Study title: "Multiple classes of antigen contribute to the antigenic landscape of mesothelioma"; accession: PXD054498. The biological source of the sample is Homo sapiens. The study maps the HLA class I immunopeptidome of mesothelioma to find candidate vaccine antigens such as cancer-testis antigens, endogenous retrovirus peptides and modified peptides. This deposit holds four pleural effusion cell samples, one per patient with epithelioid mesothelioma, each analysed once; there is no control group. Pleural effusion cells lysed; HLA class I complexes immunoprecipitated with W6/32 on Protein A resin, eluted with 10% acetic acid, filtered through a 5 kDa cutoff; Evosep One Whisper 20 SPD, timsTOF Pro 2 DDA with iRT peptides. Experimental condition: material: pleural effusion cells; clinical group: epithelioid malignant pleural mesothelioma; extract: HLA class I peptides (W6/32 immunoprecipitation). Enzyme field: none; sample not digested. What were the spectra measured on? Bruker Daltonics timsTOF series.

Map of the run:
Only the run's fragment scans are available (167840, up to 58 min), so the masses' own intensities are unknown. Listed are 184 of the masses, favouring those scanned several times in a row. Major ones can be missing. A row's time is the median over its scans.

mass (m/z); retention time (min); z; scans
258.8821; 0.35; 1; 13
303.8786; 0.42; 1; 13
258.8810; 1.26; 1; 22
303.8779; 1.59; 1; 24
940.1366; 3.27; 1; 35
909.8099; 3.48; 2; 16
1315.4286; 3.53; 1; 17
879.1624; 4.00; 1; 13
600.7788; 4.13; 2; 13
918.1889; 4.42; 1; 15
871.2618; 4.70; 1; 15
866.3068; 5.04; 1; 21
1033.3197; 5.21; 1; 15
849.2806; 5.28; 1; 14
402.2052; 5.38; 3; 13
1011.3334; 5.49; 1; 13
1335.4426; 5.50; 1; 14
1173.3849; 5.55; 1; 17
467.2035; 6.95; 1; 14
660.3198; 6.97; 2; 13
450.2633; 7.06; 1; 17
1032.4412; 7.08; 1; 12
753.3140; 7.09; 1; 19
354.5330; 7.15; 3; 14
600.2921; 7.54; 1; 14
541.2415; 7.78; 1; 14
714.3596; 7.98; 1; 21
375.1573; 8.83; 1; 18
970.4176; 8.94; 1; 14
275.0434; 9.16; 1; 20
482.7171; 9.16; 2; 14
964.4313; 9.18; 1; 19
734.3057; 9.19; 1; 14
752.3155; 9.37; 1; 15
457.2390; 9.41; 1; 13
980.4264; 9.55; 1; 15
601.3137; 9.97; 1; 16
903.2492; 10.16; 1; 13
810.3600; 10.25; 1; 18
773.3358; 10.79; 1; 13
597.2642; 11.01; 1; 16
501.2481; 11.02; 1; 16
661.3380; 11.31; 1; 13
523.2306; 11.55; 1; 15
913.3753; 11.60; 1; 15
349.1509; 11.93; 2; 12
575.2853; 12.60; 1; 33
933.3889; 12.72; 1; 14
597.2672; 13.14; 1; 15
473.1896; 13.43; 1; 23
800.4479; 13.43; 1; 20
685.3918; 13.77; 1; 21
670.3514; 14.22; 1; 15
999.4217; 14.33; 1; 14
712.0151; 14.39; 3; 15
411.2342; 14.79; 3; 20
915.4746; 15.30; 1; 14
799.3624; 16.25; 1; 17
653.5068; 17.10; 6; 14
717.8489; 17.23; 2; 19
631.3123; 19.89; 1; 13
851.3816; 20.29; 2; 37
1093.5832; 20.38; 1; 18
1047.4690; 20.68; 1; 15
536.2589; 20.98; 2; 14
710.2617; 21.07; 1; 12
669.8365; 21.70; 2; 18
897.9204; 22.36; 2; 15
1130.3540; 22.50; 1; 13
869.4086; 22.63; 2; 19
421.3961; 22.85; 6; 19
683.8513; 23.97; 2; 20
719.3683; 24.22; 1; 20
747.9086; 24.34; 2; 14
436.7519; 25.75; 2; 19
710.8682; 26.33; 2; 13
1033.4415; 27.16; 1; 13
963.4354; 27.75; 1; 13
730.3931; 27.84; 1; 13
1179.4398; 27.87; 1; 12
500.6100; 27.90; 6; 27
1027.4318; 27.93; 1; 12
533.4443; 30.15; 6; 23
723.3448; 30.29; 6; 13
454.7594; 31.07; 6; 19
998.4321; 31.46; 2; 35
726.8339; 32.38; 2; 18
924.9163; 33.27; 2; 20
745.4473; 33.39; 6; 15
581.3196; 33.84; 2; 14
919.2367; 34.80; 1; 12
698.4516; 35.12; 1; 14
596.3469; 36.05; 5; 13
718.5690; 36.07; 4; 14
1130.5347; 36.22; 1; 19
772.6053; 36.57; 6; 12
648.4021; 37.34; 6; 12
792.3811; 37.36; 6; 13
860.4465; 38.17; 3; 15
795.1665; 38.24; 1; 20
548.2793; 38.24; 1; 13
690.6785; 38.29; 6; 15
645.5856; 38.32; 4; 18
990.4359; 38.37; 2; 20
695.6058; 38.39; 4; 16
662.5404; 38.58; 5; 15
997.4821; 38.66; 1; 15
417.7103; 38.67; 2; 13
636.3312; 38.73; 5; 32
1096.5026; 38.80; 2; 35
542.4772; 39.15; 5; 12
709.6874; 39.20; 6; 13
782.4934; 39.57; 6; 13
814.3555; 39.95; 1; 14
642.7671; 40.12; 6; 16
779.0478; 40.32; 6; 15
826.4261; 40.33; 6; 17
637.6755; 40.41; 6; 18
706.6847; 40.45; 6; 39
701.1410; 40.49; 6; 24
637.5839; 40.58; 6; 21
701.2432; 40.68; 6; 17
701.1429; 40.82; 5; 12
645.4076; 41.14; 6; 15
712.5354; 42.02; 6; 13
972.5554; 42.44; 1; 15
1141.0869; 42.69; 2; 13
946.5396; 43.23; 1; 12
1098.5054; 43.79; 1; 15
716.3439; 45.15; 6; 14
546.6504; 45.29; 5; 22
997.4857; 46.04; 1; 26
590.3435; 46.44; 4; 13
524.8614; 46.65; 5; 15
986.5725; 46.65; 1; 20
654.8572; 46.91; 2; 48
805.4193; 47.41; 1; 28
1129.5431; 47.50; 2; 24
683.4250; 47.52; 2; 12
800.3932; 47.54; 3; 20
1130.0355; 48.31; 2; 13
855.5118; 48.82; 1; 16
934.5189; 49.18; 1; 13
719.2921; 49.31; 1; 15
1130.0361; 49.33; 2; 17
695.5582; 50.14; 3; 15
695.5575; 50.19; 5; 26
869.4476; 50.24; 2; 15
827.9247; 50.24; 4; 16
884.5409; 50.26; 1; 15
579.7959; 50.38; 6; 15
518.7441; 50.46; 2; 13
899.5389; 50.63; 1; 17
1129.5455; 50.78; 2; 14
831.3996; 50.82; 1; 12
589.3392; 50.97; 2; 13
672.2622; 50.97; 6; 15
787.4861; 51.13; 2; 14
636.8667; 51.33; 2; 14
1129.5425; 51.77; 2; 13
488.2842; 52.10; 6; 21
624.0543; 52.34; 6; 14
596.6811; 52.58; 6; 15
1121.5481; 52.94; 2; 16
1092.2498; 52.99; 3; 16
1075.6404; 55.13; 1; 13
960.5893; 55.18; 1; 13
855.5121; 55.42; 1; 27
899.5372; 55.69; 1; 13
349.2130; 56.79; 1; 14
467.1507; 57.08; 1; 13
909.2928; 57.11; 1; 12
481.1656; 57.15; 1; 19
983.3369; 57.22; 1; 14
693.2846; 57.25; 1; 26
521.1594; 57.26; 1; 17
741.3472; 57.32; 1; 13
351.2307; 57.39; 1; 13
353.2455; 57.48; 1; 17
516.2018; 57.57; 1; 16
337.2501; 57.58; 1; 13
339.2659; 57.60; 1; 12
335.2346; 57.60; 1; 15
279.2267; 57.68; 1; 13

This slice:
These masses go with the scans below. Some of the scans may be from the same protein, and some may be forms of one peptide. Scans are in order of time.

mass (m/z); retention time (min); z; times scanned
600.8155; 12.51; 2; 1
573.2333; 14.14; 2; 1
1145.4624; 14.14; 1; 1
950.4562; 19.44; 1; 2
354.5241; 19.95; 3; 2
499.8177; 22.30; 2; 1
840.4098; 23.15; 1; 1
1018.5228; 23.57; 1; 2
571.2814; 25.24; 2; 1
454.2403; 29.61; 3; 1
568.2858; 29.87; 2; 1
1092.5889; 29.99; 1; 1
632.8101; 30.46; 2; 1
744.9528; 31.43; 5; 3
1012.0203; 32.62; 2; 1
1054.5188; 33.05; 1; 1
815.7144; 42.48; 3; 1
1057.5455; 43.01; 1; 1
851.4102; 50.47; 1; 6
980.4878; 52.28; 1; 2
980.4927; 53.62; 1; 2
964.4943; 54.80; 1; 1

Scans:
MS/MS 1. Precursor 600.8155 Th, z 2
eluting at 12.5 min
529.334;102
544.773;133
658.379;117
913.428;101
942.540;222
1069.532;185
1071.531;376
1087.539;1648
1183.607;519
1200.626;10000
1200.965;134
Fragment assignments: [(529.334, "y4"), (658.379, "y5"), (942.540, "y7"), (913.428, "b7"), (1069.532, "b8"), (1200.626, "precursor")]
Likeliest peptide: EEQRELQRL
ID confidence: 90%

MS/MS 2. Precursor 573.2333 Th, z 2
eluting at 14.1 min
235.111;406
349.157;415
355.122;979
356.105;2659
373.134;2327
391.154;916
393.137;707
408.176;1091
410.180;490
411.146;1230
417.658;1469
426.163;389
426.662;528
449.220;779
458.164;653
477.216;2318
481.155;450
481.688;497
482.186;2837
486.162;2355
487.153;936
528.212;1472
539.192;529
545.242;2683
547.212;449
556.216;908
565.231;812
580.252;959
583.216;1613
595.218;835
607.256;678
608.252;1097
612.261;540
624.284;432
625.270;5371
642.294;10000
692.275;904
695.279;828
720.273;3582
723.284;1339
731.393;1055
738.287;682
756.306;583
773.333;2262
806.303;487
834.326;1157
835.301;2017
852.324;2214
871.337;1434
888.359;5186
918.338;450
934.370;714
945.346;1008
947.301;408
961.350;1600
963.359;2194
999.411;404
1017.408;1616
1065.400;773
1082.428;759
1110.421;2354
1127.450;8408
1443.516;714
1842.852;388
Fragment assignments: [(408.176, "y3"), (545.242, "y4"), (642.294, "y5"), (773.333, "y6"), (888.359, "y7"), (1017.408, "y8"), (373.134, "b3"), (738.287, "b6"), (852.324, "b7"), (426.662, "b7^2+"), (391.154, "y3-NH3"), (528.212, "y4-NH3"), (625.270, "y5-NH3"), (756.306, "y6-NH3"), (871.337, "y7-NH3"), (355.122, "b3-H2O"), (356.105, "b3-NH3"), (486.162, "b4-H2O"), (487.153, "b4-NH3"), (583.216, "b5-H2O"), (720.273, "b6-H2O"), (834.326, "b7-H2O"), (835.301, "b7-NH3"), (417.658, "b7-H2O^2+"), (963.359, "b8-NH3"), (481.688, "b8-H2O^2+"), (482.186, "b8-NH3^2+"), (349.157, "internal PHN"), (477.216, "internal PHNQ")]
Likeliest peptide: QEDMPHNQF
ID confidence: 99%

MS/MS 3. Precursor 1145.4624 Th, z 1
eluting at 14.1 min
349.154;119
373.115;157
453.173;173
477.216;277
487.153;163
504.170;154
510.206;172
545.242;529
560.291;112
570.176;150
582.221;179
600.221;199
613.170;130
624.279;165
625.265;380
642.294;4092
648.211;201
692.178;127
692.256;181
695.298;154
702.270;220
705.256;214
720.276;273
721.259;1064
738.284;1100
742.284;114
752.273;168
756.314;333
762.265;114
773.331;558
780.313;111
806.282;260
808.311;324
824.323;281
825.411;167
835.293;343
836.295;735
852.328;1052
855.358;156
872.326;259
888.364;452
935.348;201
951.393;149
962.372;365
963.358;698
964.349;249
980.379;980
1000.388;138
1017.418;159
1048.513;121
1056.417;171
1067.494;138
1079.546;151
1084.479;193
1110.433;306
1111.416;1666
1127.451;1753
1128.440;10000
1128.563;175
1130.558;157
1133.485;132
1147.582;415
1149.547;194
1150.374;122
Same neutral mass as scan 2, in a different charge state and at about the same time. Recurring here: scan 2's b6, b7, y4, y5, y6, y7 and y8.
Fragment assignments: [(545.242, "y4"), (642.294, "y5"), (773.331, "y6"), (888.364, "y7"), (1017.418, "y8"), (504.170, "b4"), (738.284, "b6"), (852.328, "b7"), (980.379, "b8"), (625.265, "y5-NH3"), (756.314, "y6-NH3"), (1000.388, "y8-NH3"), (487.153, "b4-NH3"), (720.276, "b6-H2O"), (721.259, "b6-NH3"), (835.293, "b7-NH3"), (962.372, "b8-H2O"), (963.358, "b8-NH3"), (824.323, "a7"), (1127.451, "precursor-H2O"), (1128.440, "precursor-NH3"), (349.154, "internal PHN"), (477.216, "internal PHNQ"), (964.349, "b8-NH3 13C")]
Likeliest peptide: QEDMPHNQF
ID confidence: 99%

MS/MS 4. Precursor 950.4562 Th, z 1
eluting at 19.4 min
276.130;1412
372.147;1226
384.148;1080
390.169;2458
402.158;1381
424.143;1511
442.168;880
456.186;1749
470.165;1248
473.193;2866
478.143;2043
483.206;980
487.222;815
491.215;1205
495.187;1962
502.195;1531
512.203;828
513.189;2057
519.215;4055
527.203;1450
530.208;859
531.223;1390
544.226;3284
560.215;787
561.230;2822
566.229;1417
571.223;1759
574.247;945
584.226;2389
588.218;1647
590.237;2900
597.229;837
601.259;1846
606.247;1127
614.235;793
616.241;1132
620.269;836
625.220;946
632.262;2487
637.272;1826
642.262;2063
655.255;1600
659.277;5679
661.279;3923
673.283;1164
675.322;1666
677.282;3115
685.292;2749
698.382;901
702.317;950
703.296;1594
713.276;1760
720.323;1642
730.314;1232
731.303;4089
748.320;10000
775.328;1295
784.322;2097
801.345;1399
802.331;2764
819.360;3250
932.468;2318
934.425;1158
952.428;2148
Fragment assignments: [(675.322, "y7"), (276.130, "b2"), (390.169, "b3"), (519.215, "b4"), (606.247, "b5"), (677.282, "b6"), (748.320, "b7"), (819.360, "b8"), (502.195, "b4-NH3"), (659.277, "b6-H2O"), (730.314, "b7-H2O"), (731.303, "b7-NH3"), (801.345, "b8-H2O"), (802.331, "b8-NH3"), (491.215, "a4"), (720.323, "a7"), (372.147, "internal QNE"), (402.158, "internal NESA")]
Likeliest peptide: FQNESAAAL
ID confidence: 99%

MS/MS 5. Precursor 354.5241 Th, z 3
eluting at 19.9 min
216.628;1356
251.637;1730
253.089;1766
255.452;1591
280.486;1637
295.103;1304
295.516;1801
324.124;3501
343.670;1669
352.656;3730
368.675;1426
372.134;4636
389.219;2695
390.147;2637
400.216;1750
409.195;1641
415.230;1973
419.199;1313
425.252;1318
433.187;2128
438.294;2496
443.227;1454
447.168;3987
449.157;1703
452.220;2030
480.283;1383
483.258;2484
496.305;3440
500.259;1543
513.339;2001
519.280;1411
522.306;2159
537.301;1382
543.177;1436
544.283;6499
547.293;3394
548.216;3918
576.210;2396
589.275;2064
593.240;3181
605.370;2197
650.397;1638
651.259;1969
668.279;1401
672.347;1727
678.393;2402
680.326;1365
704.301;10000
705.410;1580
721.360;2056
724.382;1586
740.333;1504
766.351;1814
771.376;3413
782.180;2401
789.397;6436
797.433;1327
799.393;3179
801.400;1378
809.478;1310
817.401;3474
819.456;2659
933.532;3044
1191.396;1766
Fragment assignments: [(809.478, "y7"), (253.089, "b2"), (390.147, "b3"), (447.168, "b4"), (576.210, "b5"), (704.301, "b6"), (352.656, "b6^2+"), (409.195, "b7^2+"), (372.134, "b3-H2O"), (548.216, "a5"), (324.124, "internal HGE"), (452.220, "internal HGEK")]
Likeliest peptide: DHHGEKLLL
ID confidence: 99%

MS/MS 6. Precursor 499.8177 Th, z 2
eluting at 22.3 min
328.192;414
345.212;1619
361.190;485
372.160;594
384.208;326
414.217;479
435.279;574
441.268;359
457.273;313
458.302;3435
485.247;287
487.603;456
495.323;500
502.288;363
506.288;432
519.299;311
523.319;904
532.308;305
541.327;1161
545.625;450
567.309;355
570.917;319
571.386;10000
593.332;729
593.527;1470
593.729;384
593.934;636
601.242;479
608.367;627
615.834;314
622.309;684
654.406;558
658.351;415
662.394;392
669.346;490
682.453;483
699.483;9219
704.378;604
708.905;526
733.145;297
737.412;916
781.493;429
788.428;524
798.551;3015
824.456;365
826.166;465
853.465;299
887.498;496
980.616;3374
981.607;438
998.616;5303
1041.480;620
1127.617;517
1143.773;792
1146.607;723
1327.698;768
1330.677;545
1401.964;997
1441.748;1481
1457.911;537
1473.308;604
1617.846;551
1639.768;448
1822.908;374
Fragment assignments: [(345.212, "y3"), (458.302, "y4"), (571.386, "y5"), (699.483, "y6"), (798.551, "y7"), (435.279, "y8^2+"), (541.327, "b5"), (654.406, "b6"), (328.192, "y3-NH3"), (441.268, "y4-NH3"), (682.453, "y6-NH3"), (781.493, "y7-NH3"), (523.319, "b5-H2O"), (998.616, "precursor")]
Likeliest peptide: EAVKLIIGR
ID confidence: 99%

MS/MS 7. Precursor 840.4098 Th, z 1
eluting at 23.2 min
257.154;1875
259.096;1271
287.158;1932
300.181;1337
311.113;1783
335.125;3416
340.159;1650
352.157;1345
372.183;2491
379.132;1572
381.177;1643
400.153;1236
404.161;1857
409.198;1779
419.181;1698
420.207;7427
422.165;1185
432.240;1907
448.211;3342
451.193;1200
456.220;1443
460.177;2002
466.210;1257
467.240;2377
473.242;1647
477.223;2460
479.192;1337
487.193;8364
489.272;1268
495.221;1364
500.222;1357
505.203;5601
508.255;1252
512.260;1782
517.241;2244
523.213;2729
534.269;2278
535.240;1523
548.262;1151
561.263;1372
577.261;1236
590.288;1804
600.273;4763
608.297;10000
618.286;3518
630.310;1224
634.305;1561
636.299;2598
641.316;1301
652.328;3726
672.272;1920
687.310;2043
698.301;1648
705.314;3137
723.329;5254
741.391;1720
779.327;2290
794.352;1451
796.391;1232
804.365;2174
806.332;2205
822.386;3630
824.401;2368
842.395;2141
Fragment assignments: [(432.240, "y5"), (489.272, "y6"), (652.328, "y7"), (352.157, "b3"), (466.210, "b5"), (523.213, "b6"), (636.299, "b7"), (723.329, "b8"), (634.305, "y7-H2O"), (505.203, "b6-H2O"), (618.286, "b7-H2O"), (705.314, "b8-H2O"), (495.221, "a6"), (608.297, "a7"), (822.386, "precursor-H2O")]
Likeliest peptide: STYGGGLSV
ID confidence: 98%

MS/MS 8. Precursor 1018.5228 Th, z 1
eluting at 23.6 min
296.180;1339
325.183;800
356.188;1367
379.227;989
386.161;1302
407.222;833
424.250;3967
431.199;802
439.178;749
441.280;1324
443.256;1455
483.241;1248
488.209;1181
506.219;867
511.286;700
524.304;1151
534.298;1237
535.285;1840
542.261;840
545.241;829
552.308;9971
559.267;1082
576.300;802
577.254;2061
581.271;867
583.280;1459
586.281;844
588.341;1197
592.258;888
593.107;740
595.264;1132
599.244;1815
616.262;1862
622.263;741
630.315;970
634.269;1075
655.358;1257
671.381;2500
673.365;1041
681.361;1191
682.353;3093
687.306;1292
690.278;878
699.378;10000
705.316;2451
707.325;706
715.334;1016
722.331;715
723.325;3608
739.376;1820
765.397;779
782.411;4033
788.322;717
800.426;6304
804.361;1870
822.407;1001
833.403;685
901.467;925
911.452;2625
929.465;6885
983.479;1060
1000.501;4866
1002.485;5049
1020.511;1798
Fragment assignments: [(595.264, "y5"), (723.325, "y6"), (822.407, "y7"), (424.250, "b4"), (552.308, "b5"), (699.378, "b6"), (800.426, "b7"), (929.465, "b8"), (577.254, "y5-H2O"), (705.316, "y6-H2O"), (407.222, "b4-NH3"), (534.298, "b5-H2O"), (535.285, "b5-NH3"), (681.361, "b6-H2O"), (682.353, "b6-NH3"), (782.411, "b7-H2O"), (911.452, "b8-H2O"), (671.381, "a6"), (901.467, "a8"), (1000.501, "precursor-H2O"), (356.188, "internal VQQ"), (506.219, "internal QFTE")]
Likeliest peptide: PVVQQFTEA
ID confidence: 98%

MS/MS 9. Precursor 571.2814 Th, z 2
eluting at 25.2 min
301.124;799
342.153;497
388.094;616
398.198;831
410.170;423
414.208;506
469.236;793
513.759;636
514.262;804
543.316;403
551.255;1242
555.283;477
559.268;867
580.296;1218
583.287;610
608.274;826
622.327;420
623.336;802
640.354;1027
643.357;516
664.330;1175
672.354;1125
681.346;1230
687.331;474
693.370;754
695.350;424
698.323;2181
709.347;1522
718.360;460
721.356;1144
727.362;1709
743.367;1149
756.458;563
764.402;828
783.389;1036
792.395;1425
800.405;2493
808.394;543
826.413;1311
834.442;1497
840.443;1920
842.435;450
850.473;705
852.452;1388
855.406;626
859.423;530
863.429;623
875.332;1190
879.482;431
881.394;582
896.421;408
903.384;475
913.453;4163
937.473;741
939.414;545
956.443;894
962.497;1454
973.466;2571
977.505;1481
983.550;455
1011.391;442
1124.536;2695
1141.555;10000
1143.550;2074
Fragment assignments: [(342.153, "y2"), (583.287, "y4"), (698.323, "y5"), (826.413, "y6"), (913.453, "y7"), (513.759, "y8^2+"), (559.268, "b5"), (672.354, "b6"), (800.405, "b7"), (937.473, "b8"), (469.236, "b8^2+"), (808.394, "y6-H2O"), (896.421, "y7-NH3"), (783.389, "b7-NH3"), (1141.555, "precursor"), (514.262, "y8^2+ 13C")]
Likeliest peptide: DLSKDIQHW
ID confidence: 99%

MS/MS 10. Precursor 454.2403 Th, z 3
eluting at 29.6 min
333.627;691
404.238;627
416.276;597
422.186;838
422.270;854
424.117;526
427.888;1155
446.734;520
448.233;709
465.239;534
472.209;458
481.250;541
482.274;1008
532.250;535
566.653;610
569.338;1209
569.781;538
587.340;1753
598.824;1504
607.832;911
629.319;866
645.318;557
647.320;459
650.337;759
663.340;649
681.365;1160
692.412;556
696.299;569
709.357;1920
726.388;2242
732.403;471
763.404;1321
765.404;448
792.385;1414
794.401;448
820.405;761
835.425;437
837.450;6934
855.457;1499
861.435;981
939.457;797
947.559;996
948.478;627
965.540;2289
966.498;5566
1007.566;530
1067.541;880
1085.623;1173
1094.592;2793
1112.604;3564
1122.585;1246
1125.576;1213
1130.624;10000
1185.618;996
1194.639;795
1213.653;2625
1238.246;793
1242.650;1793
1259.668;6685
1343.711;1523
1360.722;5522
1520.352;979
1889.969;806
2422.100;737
Fragment assignments: [(422.270, "y3"), (569.338, "y4"), (732.403, "y5"), (861.435, "y6"), (1130.624, "y8"), (1259.668, "y9"), (629.319, "b5"), (792.385, "b6"), (939.457, "b7"), (1067.541, "b8"), (1112.604, "y8-H2O"), (1242.650, "y9-NH3"), (482.274, "b4-H2O"), (448.233, "precursor-H2O^3+"), (1360.722, "precursor")]
Likeliest peptide: TELREYFKKF
ID confidence: 99%

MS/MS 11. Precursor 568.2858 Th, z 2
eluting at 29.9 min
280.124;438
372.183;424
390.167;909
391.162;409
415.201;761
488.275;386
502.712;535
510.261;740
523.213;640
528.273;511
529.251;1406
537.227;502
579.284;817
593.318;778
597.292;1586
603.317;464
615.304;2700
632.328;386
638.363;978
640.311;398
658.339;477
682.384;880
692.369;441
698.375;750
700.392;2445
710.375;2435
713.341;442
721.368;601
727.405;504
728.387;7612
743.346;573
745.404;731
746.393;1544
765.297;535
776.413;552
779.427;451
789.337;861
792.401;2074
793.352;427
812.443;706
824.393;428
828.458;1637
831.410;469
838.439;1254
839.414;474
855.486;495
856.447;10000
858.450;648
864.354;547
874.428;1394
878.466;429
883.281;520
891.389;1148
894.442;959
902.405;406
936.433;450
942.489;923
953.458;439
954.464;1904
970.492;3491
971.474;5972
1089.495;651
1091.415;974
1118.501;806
Fragment assignments: [(280.124, "y2"), (721.368, "y6"), (415.201, "b3"), (528.273, "b4"), (615.304, "b5"), (728.387, "b6"), (856.447, "b7"), (970.492, "b8"), (391.162, "y3-NH3"), (510.261, "b4-H2O"), (597.292, "b5-H2O"), (710.375, "b6-H2O"), (838.439, "b7-H2O"), (839.414, "b7-NH3"), (953.458, "b8-NH3"), (700.392, "a6"), (828.458, "a7"), (942.489, "a8")]
Likeliest peptide: EERLSIQNF
ID confidence: 99%

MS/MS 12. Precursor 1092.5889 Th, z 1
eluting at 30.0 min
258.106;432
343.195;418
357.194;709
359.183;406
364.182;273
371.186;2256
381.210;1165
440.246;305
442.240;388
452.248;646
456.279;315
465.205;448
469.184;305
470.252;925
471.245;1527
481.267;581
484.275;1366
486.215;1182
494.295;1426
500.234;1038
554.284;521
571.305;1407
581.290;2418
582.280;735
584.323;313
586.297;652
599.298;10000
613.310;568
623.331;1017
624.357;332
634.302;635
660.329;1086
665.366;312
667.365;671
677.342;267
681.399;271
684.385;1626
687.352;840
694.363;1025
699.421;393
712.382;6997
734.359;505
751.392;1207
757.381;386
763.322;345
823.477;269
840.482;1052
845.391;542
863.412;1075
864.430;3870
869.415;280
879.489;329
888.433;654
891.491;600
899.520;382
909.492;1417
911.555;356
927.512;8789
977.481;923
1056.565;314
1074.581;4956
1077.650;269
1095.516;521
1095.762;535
Fragment assignments: [(381.210, "y3"), (494.295, "y4"), (623.331, "y5"), (751.392, "y6"), (470.252, "b4"), (599.298, "b5"), (712.382, "b6"), (840.482, "b7"), (927.512, "b8"), (734.359, "y6-NH3"), (452.248, "b4-H2O"), (581.290, "b5-H2O"), (582.280, "b5-NH3"), (694.363, "b6-H2O"), (909.492, "b8-H2O"), (571.305, "a5"), (684.385, "a6"), (899.520, "a8"), (1074.581, "precursor-H2O"), (258.106, "internal QE"), (371.186, "internal IQE"), (484.275, "internal IQEI")]
Likeliest peptide: EVIQEIKSF
ID confidence: 99%

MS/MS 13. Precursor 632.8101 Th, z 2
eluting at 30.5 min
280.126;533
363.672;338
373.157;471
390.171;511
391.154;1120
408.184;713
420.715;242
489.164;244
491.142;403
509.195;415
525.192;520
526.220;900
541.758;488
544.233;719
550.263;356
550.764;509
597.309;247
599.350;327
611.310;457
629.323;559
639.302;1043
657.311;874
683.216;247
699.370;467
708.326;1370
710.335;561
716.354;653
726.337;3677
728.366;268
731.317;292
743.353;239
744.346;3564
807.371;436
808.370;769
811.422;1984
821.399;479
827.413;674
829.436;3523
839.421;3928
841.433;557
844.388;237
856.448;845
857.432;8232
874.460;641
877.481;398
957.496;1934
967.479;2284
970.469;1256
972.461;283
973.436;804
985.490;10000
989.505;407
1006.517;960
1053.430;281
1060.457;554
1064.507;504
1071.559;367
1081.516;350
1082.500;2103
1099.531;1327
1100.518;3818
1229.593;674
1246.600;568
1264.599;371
Against scan 11, this peptide measures about 129.05 Da heavier. Recurring here: scan 11's y2. Moved by the same mass: scan 11's b4 to 657.311 (b5 here), b5 to 744.346 (b6 here), b6 to 857.432 (b7 here), b7 to 985.490 (b8 here), b8 to 1099.531 (b9 here).
Fragment assignments: [(280.126, "y2"), (408.184, "y3"), (877.481, "y7"), (1006.517, "y8"), (544.233, "b4"), (657.311, "b5"), (744.346, "b6"), (857.432, "b7"), (985.490, "b8"), (1099.531, "b9"), (550.263, "b9^2+"), (390.171, "y3-H2O"), (391.154, "y3-NH3"), (989.505, "y8-NH3"), (526.220, "b4-H2O"), (639.302, "b5-H2O"), (726.337, "b6-H2O"), (363.672, "b6-H2O^2+"), (839.421, "b7-H2O"), (967.479, "b8-H2O"), (1081.516, "b9-H2O"), (1082.500, "b9-NH3"), (541.758, "b9-NH3^2+"), (629.323, "a5"), (716.354, "a6"), (829.436, "a7"), (957.496, "a8"), (1264.599, "precursor")]
Likeliest peptide: EEERLSIQNF
ID confidence: 99%
Likely also present: DEMRAQLESW, 2+, precursor 632.78. Ions: b6 731.317, b7 844.388, b8 973.436, b9 1060.457

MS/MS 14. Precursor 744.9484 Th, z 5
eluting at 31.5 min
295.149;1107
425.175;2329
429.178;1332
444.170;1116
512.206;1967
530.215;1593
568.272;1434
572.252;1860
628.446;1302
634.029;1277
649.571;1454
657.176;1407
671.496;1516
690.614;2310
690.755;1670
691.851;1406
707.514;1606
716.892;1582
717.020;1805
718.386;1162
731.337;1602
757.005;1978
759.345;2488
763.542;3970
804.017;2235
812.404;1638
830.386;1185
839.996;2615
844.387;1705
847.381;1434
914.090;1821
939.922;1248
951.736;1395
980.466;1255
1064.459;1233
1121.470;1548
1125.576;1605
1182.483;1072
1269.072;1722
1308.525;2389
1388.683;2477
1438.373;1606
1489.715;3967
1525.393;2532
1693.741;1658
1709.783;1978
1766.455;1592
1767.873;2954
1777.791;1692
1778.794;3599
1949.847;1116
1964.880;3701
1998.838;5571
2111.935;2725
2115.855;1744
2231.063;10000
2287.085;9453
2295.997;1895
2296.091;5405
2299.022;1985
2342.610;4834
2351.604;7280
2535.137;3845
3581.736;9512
Fragment assignments: -
Likeliest peptide: unknown

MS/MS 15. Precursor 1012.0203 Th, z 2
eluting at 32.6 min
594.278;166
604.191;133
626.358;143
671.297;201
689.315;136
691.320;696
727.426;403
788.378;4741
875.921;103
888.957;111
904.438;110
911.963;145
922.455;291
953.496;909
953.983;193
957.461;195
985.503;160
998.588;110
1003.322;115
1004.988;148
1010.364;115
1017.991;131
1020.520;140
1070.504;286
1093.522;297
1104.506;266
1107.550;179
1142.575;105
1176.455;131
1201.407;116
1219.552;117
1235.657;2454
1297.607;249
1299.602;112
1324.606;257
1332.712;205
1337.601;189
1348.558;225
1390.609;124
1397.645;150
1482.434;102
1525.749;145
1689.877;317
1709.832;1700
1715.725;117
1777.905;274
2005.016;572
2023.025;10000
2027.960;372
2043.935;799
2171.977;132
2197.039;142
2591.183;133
Fragment assignments: [(594.278, "y5"), (691.320, "y6"), (788.378, "y7"), (1070.504, "y11"), (1397.645, "y14"), (1525.749, "y15"), (1709.832, "y17"), (911.963, "y18^2+"), (727.426, "b7"), (1235.657, "b13"), (1332.712, "b14"), (1689.877, "b17"), (888.957, "b18^2+"), (2023.025, "precursor"), (671.297, "internal PPPYSE")]
Likeliest peptide: LSLPSKTPEGGPAPPPYSEV
ID confidence: 99%

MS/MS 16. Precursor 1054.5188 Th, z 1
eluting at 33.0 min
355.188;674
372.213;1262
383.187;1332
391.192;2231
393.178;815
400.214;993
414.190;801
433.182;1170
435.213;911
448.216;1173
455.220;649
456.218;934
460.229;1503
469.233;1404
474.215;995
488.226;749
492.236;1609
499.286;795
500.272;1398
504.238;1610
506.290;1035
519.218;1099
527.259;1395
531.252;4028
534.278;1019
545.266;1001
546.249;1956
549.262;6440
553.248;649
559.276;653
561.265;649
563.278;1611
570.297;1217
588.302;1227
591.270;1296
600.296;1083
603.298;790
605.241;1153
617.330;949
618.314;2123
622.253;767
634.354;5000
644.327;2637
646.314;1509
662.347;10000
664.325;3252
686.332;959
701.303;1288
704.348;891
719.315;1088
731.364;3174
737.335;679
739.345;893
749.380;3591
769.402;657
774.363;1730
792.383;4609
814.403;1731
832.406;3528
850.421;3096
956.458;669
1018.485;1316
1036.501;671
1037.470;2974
Fragment assignments: [(393.178, "y3"), (563.278, "y5"), (664.325, "y6"), (792.383, "y7"), (391.192, "b3"), (492.236, "b4"), (549.262, "b5"), (662.347, "b6"), (749.380, "b7"), (850.421, "b8"), (545.266, "y5-H2O"), (646.314, "y6-H2O"), (774.363, "y7-H2O"), (531.252, "b5-H2O"), (644.327, "b6-H2O"), (731.364, "b7-H2O"), (832.406, "b8-H2O"), (634.354, "a6"), (1036.501, "precursor-H2O"), (1037.470, "precursor-NH3"), (400.214, "internal QTGI")]
Likeliest peptide: YVQTGISTW
ID confidence: 99%

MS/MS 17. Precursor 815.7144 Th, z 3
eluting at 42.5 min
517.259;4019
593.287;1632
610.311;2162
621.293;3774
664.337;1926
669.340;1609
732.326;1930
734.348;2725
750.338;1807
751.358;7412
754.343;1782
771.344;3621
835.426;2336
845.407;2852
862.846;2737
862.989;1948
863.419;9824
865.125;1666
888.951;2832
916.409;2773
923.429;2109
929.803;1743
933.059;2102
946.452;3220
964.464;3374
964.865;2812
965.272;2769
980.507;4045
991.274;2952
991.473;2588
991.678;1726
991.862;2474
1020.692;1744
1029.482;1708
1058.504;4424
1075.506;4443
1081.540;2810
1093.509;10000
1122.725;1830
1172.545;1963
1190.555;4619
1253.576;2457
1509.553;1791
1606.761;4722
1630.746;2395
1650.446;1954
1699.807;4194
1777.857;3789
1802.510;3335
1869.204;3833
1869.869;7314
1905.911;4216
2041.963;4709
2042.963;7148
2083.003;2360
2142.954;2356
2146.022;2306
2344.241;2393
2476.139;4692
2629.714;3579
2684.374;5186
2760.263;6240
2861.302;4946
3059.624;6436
Fragment assignments: -
Likeliest peptide: no reliable match

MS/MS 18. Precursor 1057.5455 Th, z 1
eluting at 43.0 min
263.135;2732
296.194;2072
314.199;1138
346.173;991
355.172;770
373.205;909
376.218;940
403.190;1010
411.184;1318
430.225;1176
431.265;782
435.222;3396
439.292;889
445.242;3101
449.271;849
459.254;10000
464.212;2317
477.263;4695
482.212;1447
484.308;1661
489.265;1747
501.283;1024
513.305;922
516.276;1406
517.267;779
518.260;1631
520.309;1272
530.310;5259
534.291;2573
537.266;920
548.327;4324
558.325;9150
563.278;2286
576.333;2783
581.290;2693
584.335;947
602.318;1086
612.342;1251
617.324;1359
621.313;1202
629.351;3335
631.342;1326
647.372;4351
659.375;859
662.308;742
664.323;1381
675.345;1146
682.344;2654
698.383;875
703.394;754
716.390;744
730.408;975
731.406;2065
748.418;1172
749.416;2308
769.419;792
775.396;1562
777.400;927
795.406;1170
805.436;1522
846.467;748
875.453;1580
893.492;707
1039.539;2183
Fragment assignments: [(411.184, "y4"), (482.212, "y5"), (581.290, "y6"), (682.344, "y7"), (795.406, "y8"), (263.135, "b2"), (376.218, "b3"), (477.263, "b4"), (576.333, "b5"), (647.372, "b6"), (748.418, "b7"), (805.436, "b8"), (464.212, "y5-H2O"), (563.278, "y6-H2O"), (664.323, "y7-H2O"), (777.400, "y8-H2O"), (558.325, "b5-H2O"), (629.351, "b6-H2O"), (730.408, "b7-H2O"), (449.271, "a4"), (1039.539, "precursor-H2O"), (296.194, "internal VIT-H2O"), (314.199, "internal VIT"), (373.205, "internal TVAT")]
Likeliest peptide: YVITVATGSF
ID confidence: 99%

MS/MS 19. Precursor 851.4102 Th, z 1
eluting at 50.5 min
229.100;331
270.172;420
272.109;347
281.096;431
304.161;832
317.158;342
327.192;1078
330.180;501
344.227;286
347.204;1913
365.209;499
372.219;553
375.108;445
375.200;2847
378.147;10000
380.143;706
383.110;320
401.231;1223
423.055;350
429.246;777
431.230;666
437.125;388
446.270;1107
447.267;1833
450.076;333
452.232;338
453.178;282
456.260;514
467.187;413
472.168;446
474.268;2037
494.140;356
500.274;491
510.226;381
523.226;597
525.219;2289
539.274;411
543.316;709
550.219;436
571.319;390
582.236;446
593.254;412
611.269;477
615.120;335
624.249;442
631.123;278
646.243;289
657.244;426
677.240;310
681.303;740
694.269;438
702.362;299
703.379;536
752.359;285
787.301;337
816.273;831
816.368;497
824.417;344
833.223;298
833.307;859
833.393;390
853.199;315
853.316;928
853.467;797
Fragment assignments: [(281.096, "y2"), (378.147, "y3"), (525.219, "y4"), (582.236, "y5"), (681.303, "y6"), (474.268, "b5"), (571.319, "b6"), (702.362, "b7"), (456.260, "b5-H2O"), (446.270, "a5"), (543.316, "a6"), (833.393, "precursor-H2O"), (304.161, "internal VGF"), (375.200, "internal AVGF")]
Likeliest peptide: VAVGFPMM
ID confidence: 99%

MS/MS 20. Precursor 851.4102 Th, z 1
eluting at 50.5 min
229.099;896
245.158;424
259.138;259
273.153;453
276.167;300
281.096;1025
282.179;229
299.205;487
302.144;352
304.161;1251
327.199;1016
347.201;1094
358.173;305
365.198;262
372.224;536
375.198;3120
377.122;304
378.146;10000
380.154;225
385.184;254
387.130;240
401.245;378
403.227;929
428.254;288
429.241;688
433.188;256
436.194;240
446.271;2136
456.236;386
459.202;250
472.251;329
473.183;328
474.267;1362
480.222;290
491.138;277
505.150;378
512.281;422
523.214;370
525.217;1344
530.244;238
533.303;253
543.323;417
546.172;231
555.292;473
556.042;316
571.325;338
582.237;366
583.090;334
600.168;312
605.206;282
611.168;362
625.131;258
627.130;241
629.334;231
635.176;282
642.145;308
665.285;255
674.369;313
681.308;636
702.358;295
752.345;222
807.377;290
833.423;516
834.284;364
The same precursor as scan 19 and at about the same time. Recurring here: that scan's b5, b6, b7, y2, y3, y4, y5 and y6.
Fragment assignments: [(281.096, "y2"), (378.146, "y3"), (525.217, "y4"), (582.237, "y5"), (681.308, "y6"), (752.345, "y7"), (327.199, "b4"), (474.267, "b5"), (571.325, "b6"), (702.358, "b7"), (299.205, "a4"), (446.271, "a5"), (543.323, "a6"), (674.369, "a7"), (229.099, "internal PM"), (302.144, "internal GFP"), (304.161, "internal VGF"), (375.198, "internal AVGF"), (433.188, "internal GFPM")]
Likeliest peptide: VAVGFPMM
ID confidence: 99%

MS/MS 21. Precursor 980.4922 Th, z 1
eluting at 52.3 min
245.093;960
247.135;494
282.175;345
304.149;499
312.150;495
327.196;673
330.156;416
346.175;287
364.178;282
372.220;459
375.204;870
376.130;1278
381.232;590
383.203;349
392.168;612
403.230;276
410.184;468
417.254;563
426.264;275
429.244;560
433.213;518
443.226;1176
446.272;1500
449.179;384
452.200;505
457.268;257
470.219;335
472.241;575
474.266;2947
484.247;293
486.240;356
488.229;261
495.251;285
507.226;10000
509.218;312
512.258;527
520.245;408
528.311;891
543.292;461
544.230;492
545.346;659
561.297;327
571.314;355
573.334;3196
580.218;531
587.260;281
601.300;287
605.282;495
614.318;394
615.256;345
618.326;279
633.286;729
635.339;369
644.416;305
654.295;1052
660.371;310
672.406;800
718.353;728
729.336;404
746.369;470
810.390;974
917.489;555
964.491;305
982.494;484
Against scan 19, the neutral mass is about 129.08 Da heavier. Shared peaks include scan 19's b5 and b6. Shifted by that mass: scan 19's y2 to 410.184 (y3 here), y3 to 507.226 (y4 here), y4 to 654.295 (y5 here), y6 to 810.390 (y7 here).
Fragment assignments: [(410.184, "y3"), (507.226, "y4"), (654.295, "y5"), (810.390, "y7"), (327.196, "b4"), (474.266, "b5"), (571.314, "b6"), (718.353, "b7"), (346.175, "y3-CH4SO"), (392.168, "y3-H2O"), (443.226, "y4-CH4SO"), (446.272, "a5"), (375.204, "internal AVGF"), (376.130, "internal PM(ox)M"), (449.179, "internal GFPM(ox)")]
Likeliest peptide: VAVGFPM(ox)MI
ID confidence: 95%

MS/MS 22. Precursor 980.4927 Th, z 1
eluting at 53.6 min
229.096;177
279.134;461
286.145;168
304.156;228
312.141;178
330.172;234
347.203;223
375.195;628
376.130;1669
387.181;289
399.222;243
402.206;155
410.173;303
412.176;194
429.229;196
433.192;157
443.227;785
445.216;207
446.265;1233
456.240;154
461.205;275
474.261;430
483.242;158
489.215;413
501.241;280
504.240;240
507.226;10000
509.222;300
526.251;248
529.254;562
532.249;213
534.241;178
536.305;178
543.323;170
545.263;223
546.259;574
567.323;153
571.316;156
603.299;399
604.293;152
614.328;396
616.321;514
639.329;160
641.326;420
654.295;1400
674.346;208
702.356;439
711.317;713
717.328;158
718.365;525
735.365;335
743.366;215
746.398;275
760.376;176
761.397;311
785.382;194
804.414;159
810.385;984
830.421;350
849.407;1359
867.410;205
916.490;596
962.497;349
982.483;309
The same precursor as scan 21. A modification may sit on another residue here, which would move the fragments between the two sites. The peaks in common include scan 21's b5, b6, y3, y4, y5 and y7.
Fragment assignments: [(279.134, "y2"), (410.173, "y3"), (507.226, "y4"), (654.295, "y5"), (711.317, "y6"), (810.385, "y7"), (474.261, "b5"), (571.316, "b6"), (702.356, "b7"), (849.407, "b8"), (443.227, "y4-CH4SO"), (489.215, "y4-H2O"), (785.382, "b8-CH4SO"), (446.265, "a5"), (543.323, "a6"), (916.490, "precursor-CH4SO"), (962.497, "precursor-H2O"), (229.096, "internal PM"), (375.195, "internal AVGF"), (376.130, "internal PMM(ox)"), (433.192, "internal GFPM")]
Likeliest peptide: VAVGFPMM(ox)I
ID confidence: 95%
Next best: VAVGFPM(ox)MI, 5%

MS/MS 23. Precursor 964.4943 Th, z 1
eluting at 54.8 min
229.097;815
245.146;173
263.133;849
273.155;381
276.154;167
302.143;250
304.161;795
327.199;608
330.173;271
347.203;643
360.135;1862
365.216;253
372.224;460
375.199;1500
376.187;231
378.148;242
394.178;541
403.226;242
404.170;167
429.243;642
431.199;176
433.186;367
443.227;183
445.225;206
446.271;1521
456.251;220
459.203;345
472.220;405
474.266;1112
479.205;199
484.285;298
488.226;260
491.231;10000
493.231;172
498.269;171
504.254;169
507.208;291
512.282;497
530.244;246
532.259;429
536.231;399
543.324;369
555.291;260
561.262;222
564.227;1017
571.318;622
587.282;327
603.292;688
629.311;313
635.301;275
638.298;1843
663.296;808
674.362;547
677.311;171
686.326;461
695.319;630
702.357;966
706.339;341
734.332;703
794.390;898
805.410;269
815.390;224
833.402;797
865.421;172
Compared with scan 21, this peptide measures about 16.00 Da lighter. Shared peaks include that scan's b4, b5 and b6. Moved by the same mass: scan 21's b7 to 702.357, y3 to 394.178, y4 to 491.231, y5 to 638.298, y7 to 794.390.
Fragment assignments: [(394.178, "y3"), (491.231, "y4"), (638.298, "y5"), (695.319, "y6"), (794.390, "y7"), (865.421, "y8"), (327.199, "b4"), (474.266, "b5"), (571.318, "b6"), (702.357, "b7"), (833.402, "b8"), (456.251, "b5-H2O"), (815.390, "b8-H2O"), (446.271, "a5"), (543.324, "a6"), (674.362, "a7"), (805.410, "a8"), (229.097, "internal PM"), (302.143, "internal GFP"), (304.161, "internal VGF"), (360.135, "internal PMM"), (375.199, "internal AVGF"), (433.186, "internal GFPM"), (507.208, "internal FPMM")]
Likeliest peptide: VAVGFPMMI
ID confidence: 99%

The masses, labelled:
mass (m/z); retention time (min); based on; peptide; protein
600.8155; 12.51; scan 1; EEQRELQRL; TRIM34
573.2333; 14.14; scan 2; QEDMPHNQF; LAPTM5
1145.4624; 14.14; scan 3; QEDMPHNQF; LAPTM5
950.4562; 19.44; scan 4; FQNESAAAL; IPO9
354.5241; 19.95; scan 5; DHHGEKLLL; TRIM34
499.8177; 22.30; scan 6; EAVKLIIGR; TDRKH
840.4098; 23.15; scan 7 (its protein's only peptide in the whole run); STYGGGLSV; KRT14 (or a close relative), a contaminant (rests on one peptide)
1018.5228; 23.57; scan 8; PVVQQFTEA; IPO9
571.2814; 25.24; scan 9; DLSKDIQHW; RRM2
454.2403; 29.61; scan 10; TELREYFKKF; DAZAP1
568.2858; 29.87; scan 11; EERLSIQNF; RB1
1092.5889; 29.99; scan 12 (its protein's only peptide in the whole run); EVIQEIKSF; RO60 (rests on one peptide)
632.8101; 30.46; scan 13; EEERLSIQNF; RB1
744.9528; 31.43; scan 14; not assigned; -
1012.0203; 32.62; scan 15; LSLPSKTPEGGPAPPPYSEV; LAPTM5
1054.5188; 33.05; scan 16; YVQTGISTW; TDRKH
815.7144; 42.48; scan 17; not assigned; -
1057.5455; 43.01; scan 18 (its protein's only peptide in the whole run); YVITVATGSF; ALS2 (rests on one peptide)
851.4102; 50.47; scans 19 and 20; VAVGFPMM; SLC38A10
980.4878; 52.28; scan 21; VAVGFPM(ox)MI; SLC38A10
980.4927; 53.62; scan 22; VAVGFPMM(ox)I (site uncertain); SLC38A10
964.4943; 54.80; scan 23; VAVGFPMMI; SLC38A10

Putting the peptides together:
- Scans 1 and 5: 2 peptides of E3 ubiquitin-protein ligase TRIM34 (TRIM34, Q9BYJ4). These scans cover residues 98-106 and 197-205 of its 488 residues.
- Scans 2, 3 and 15: 2 peptides of Lysosomal-associated transmembrane protein 5 (LAPTM5, Q13571). These scans cover residues 176-184 and 243-262 of its 262 residues.
- Scans 4 and 8: 2 peptides of Importin-9 (IPO9, Q96P70). These scans cover residues 239-247 and 413-421 of its 1041 residues.
- Scans 6 and 16: 2 peptides of Tudor and KH domain-containing protein (TDRKH, Q9Y2W6). These scans cover residues 62-70 and 458-466 of its 561 residues.
- Scans 11 and 13: 2 peptides of Retinoblastoma-associated protein (RB1, P06400). These scans cover residues 464-473 of its 928 residues.
- Scans 19, 20, 21, 22 and 23: 2 peptides of Solute carrier family 38 member 10 (SLC38A10, Q9HBR0). These scans cover residues 281-289 of its 1119 residues.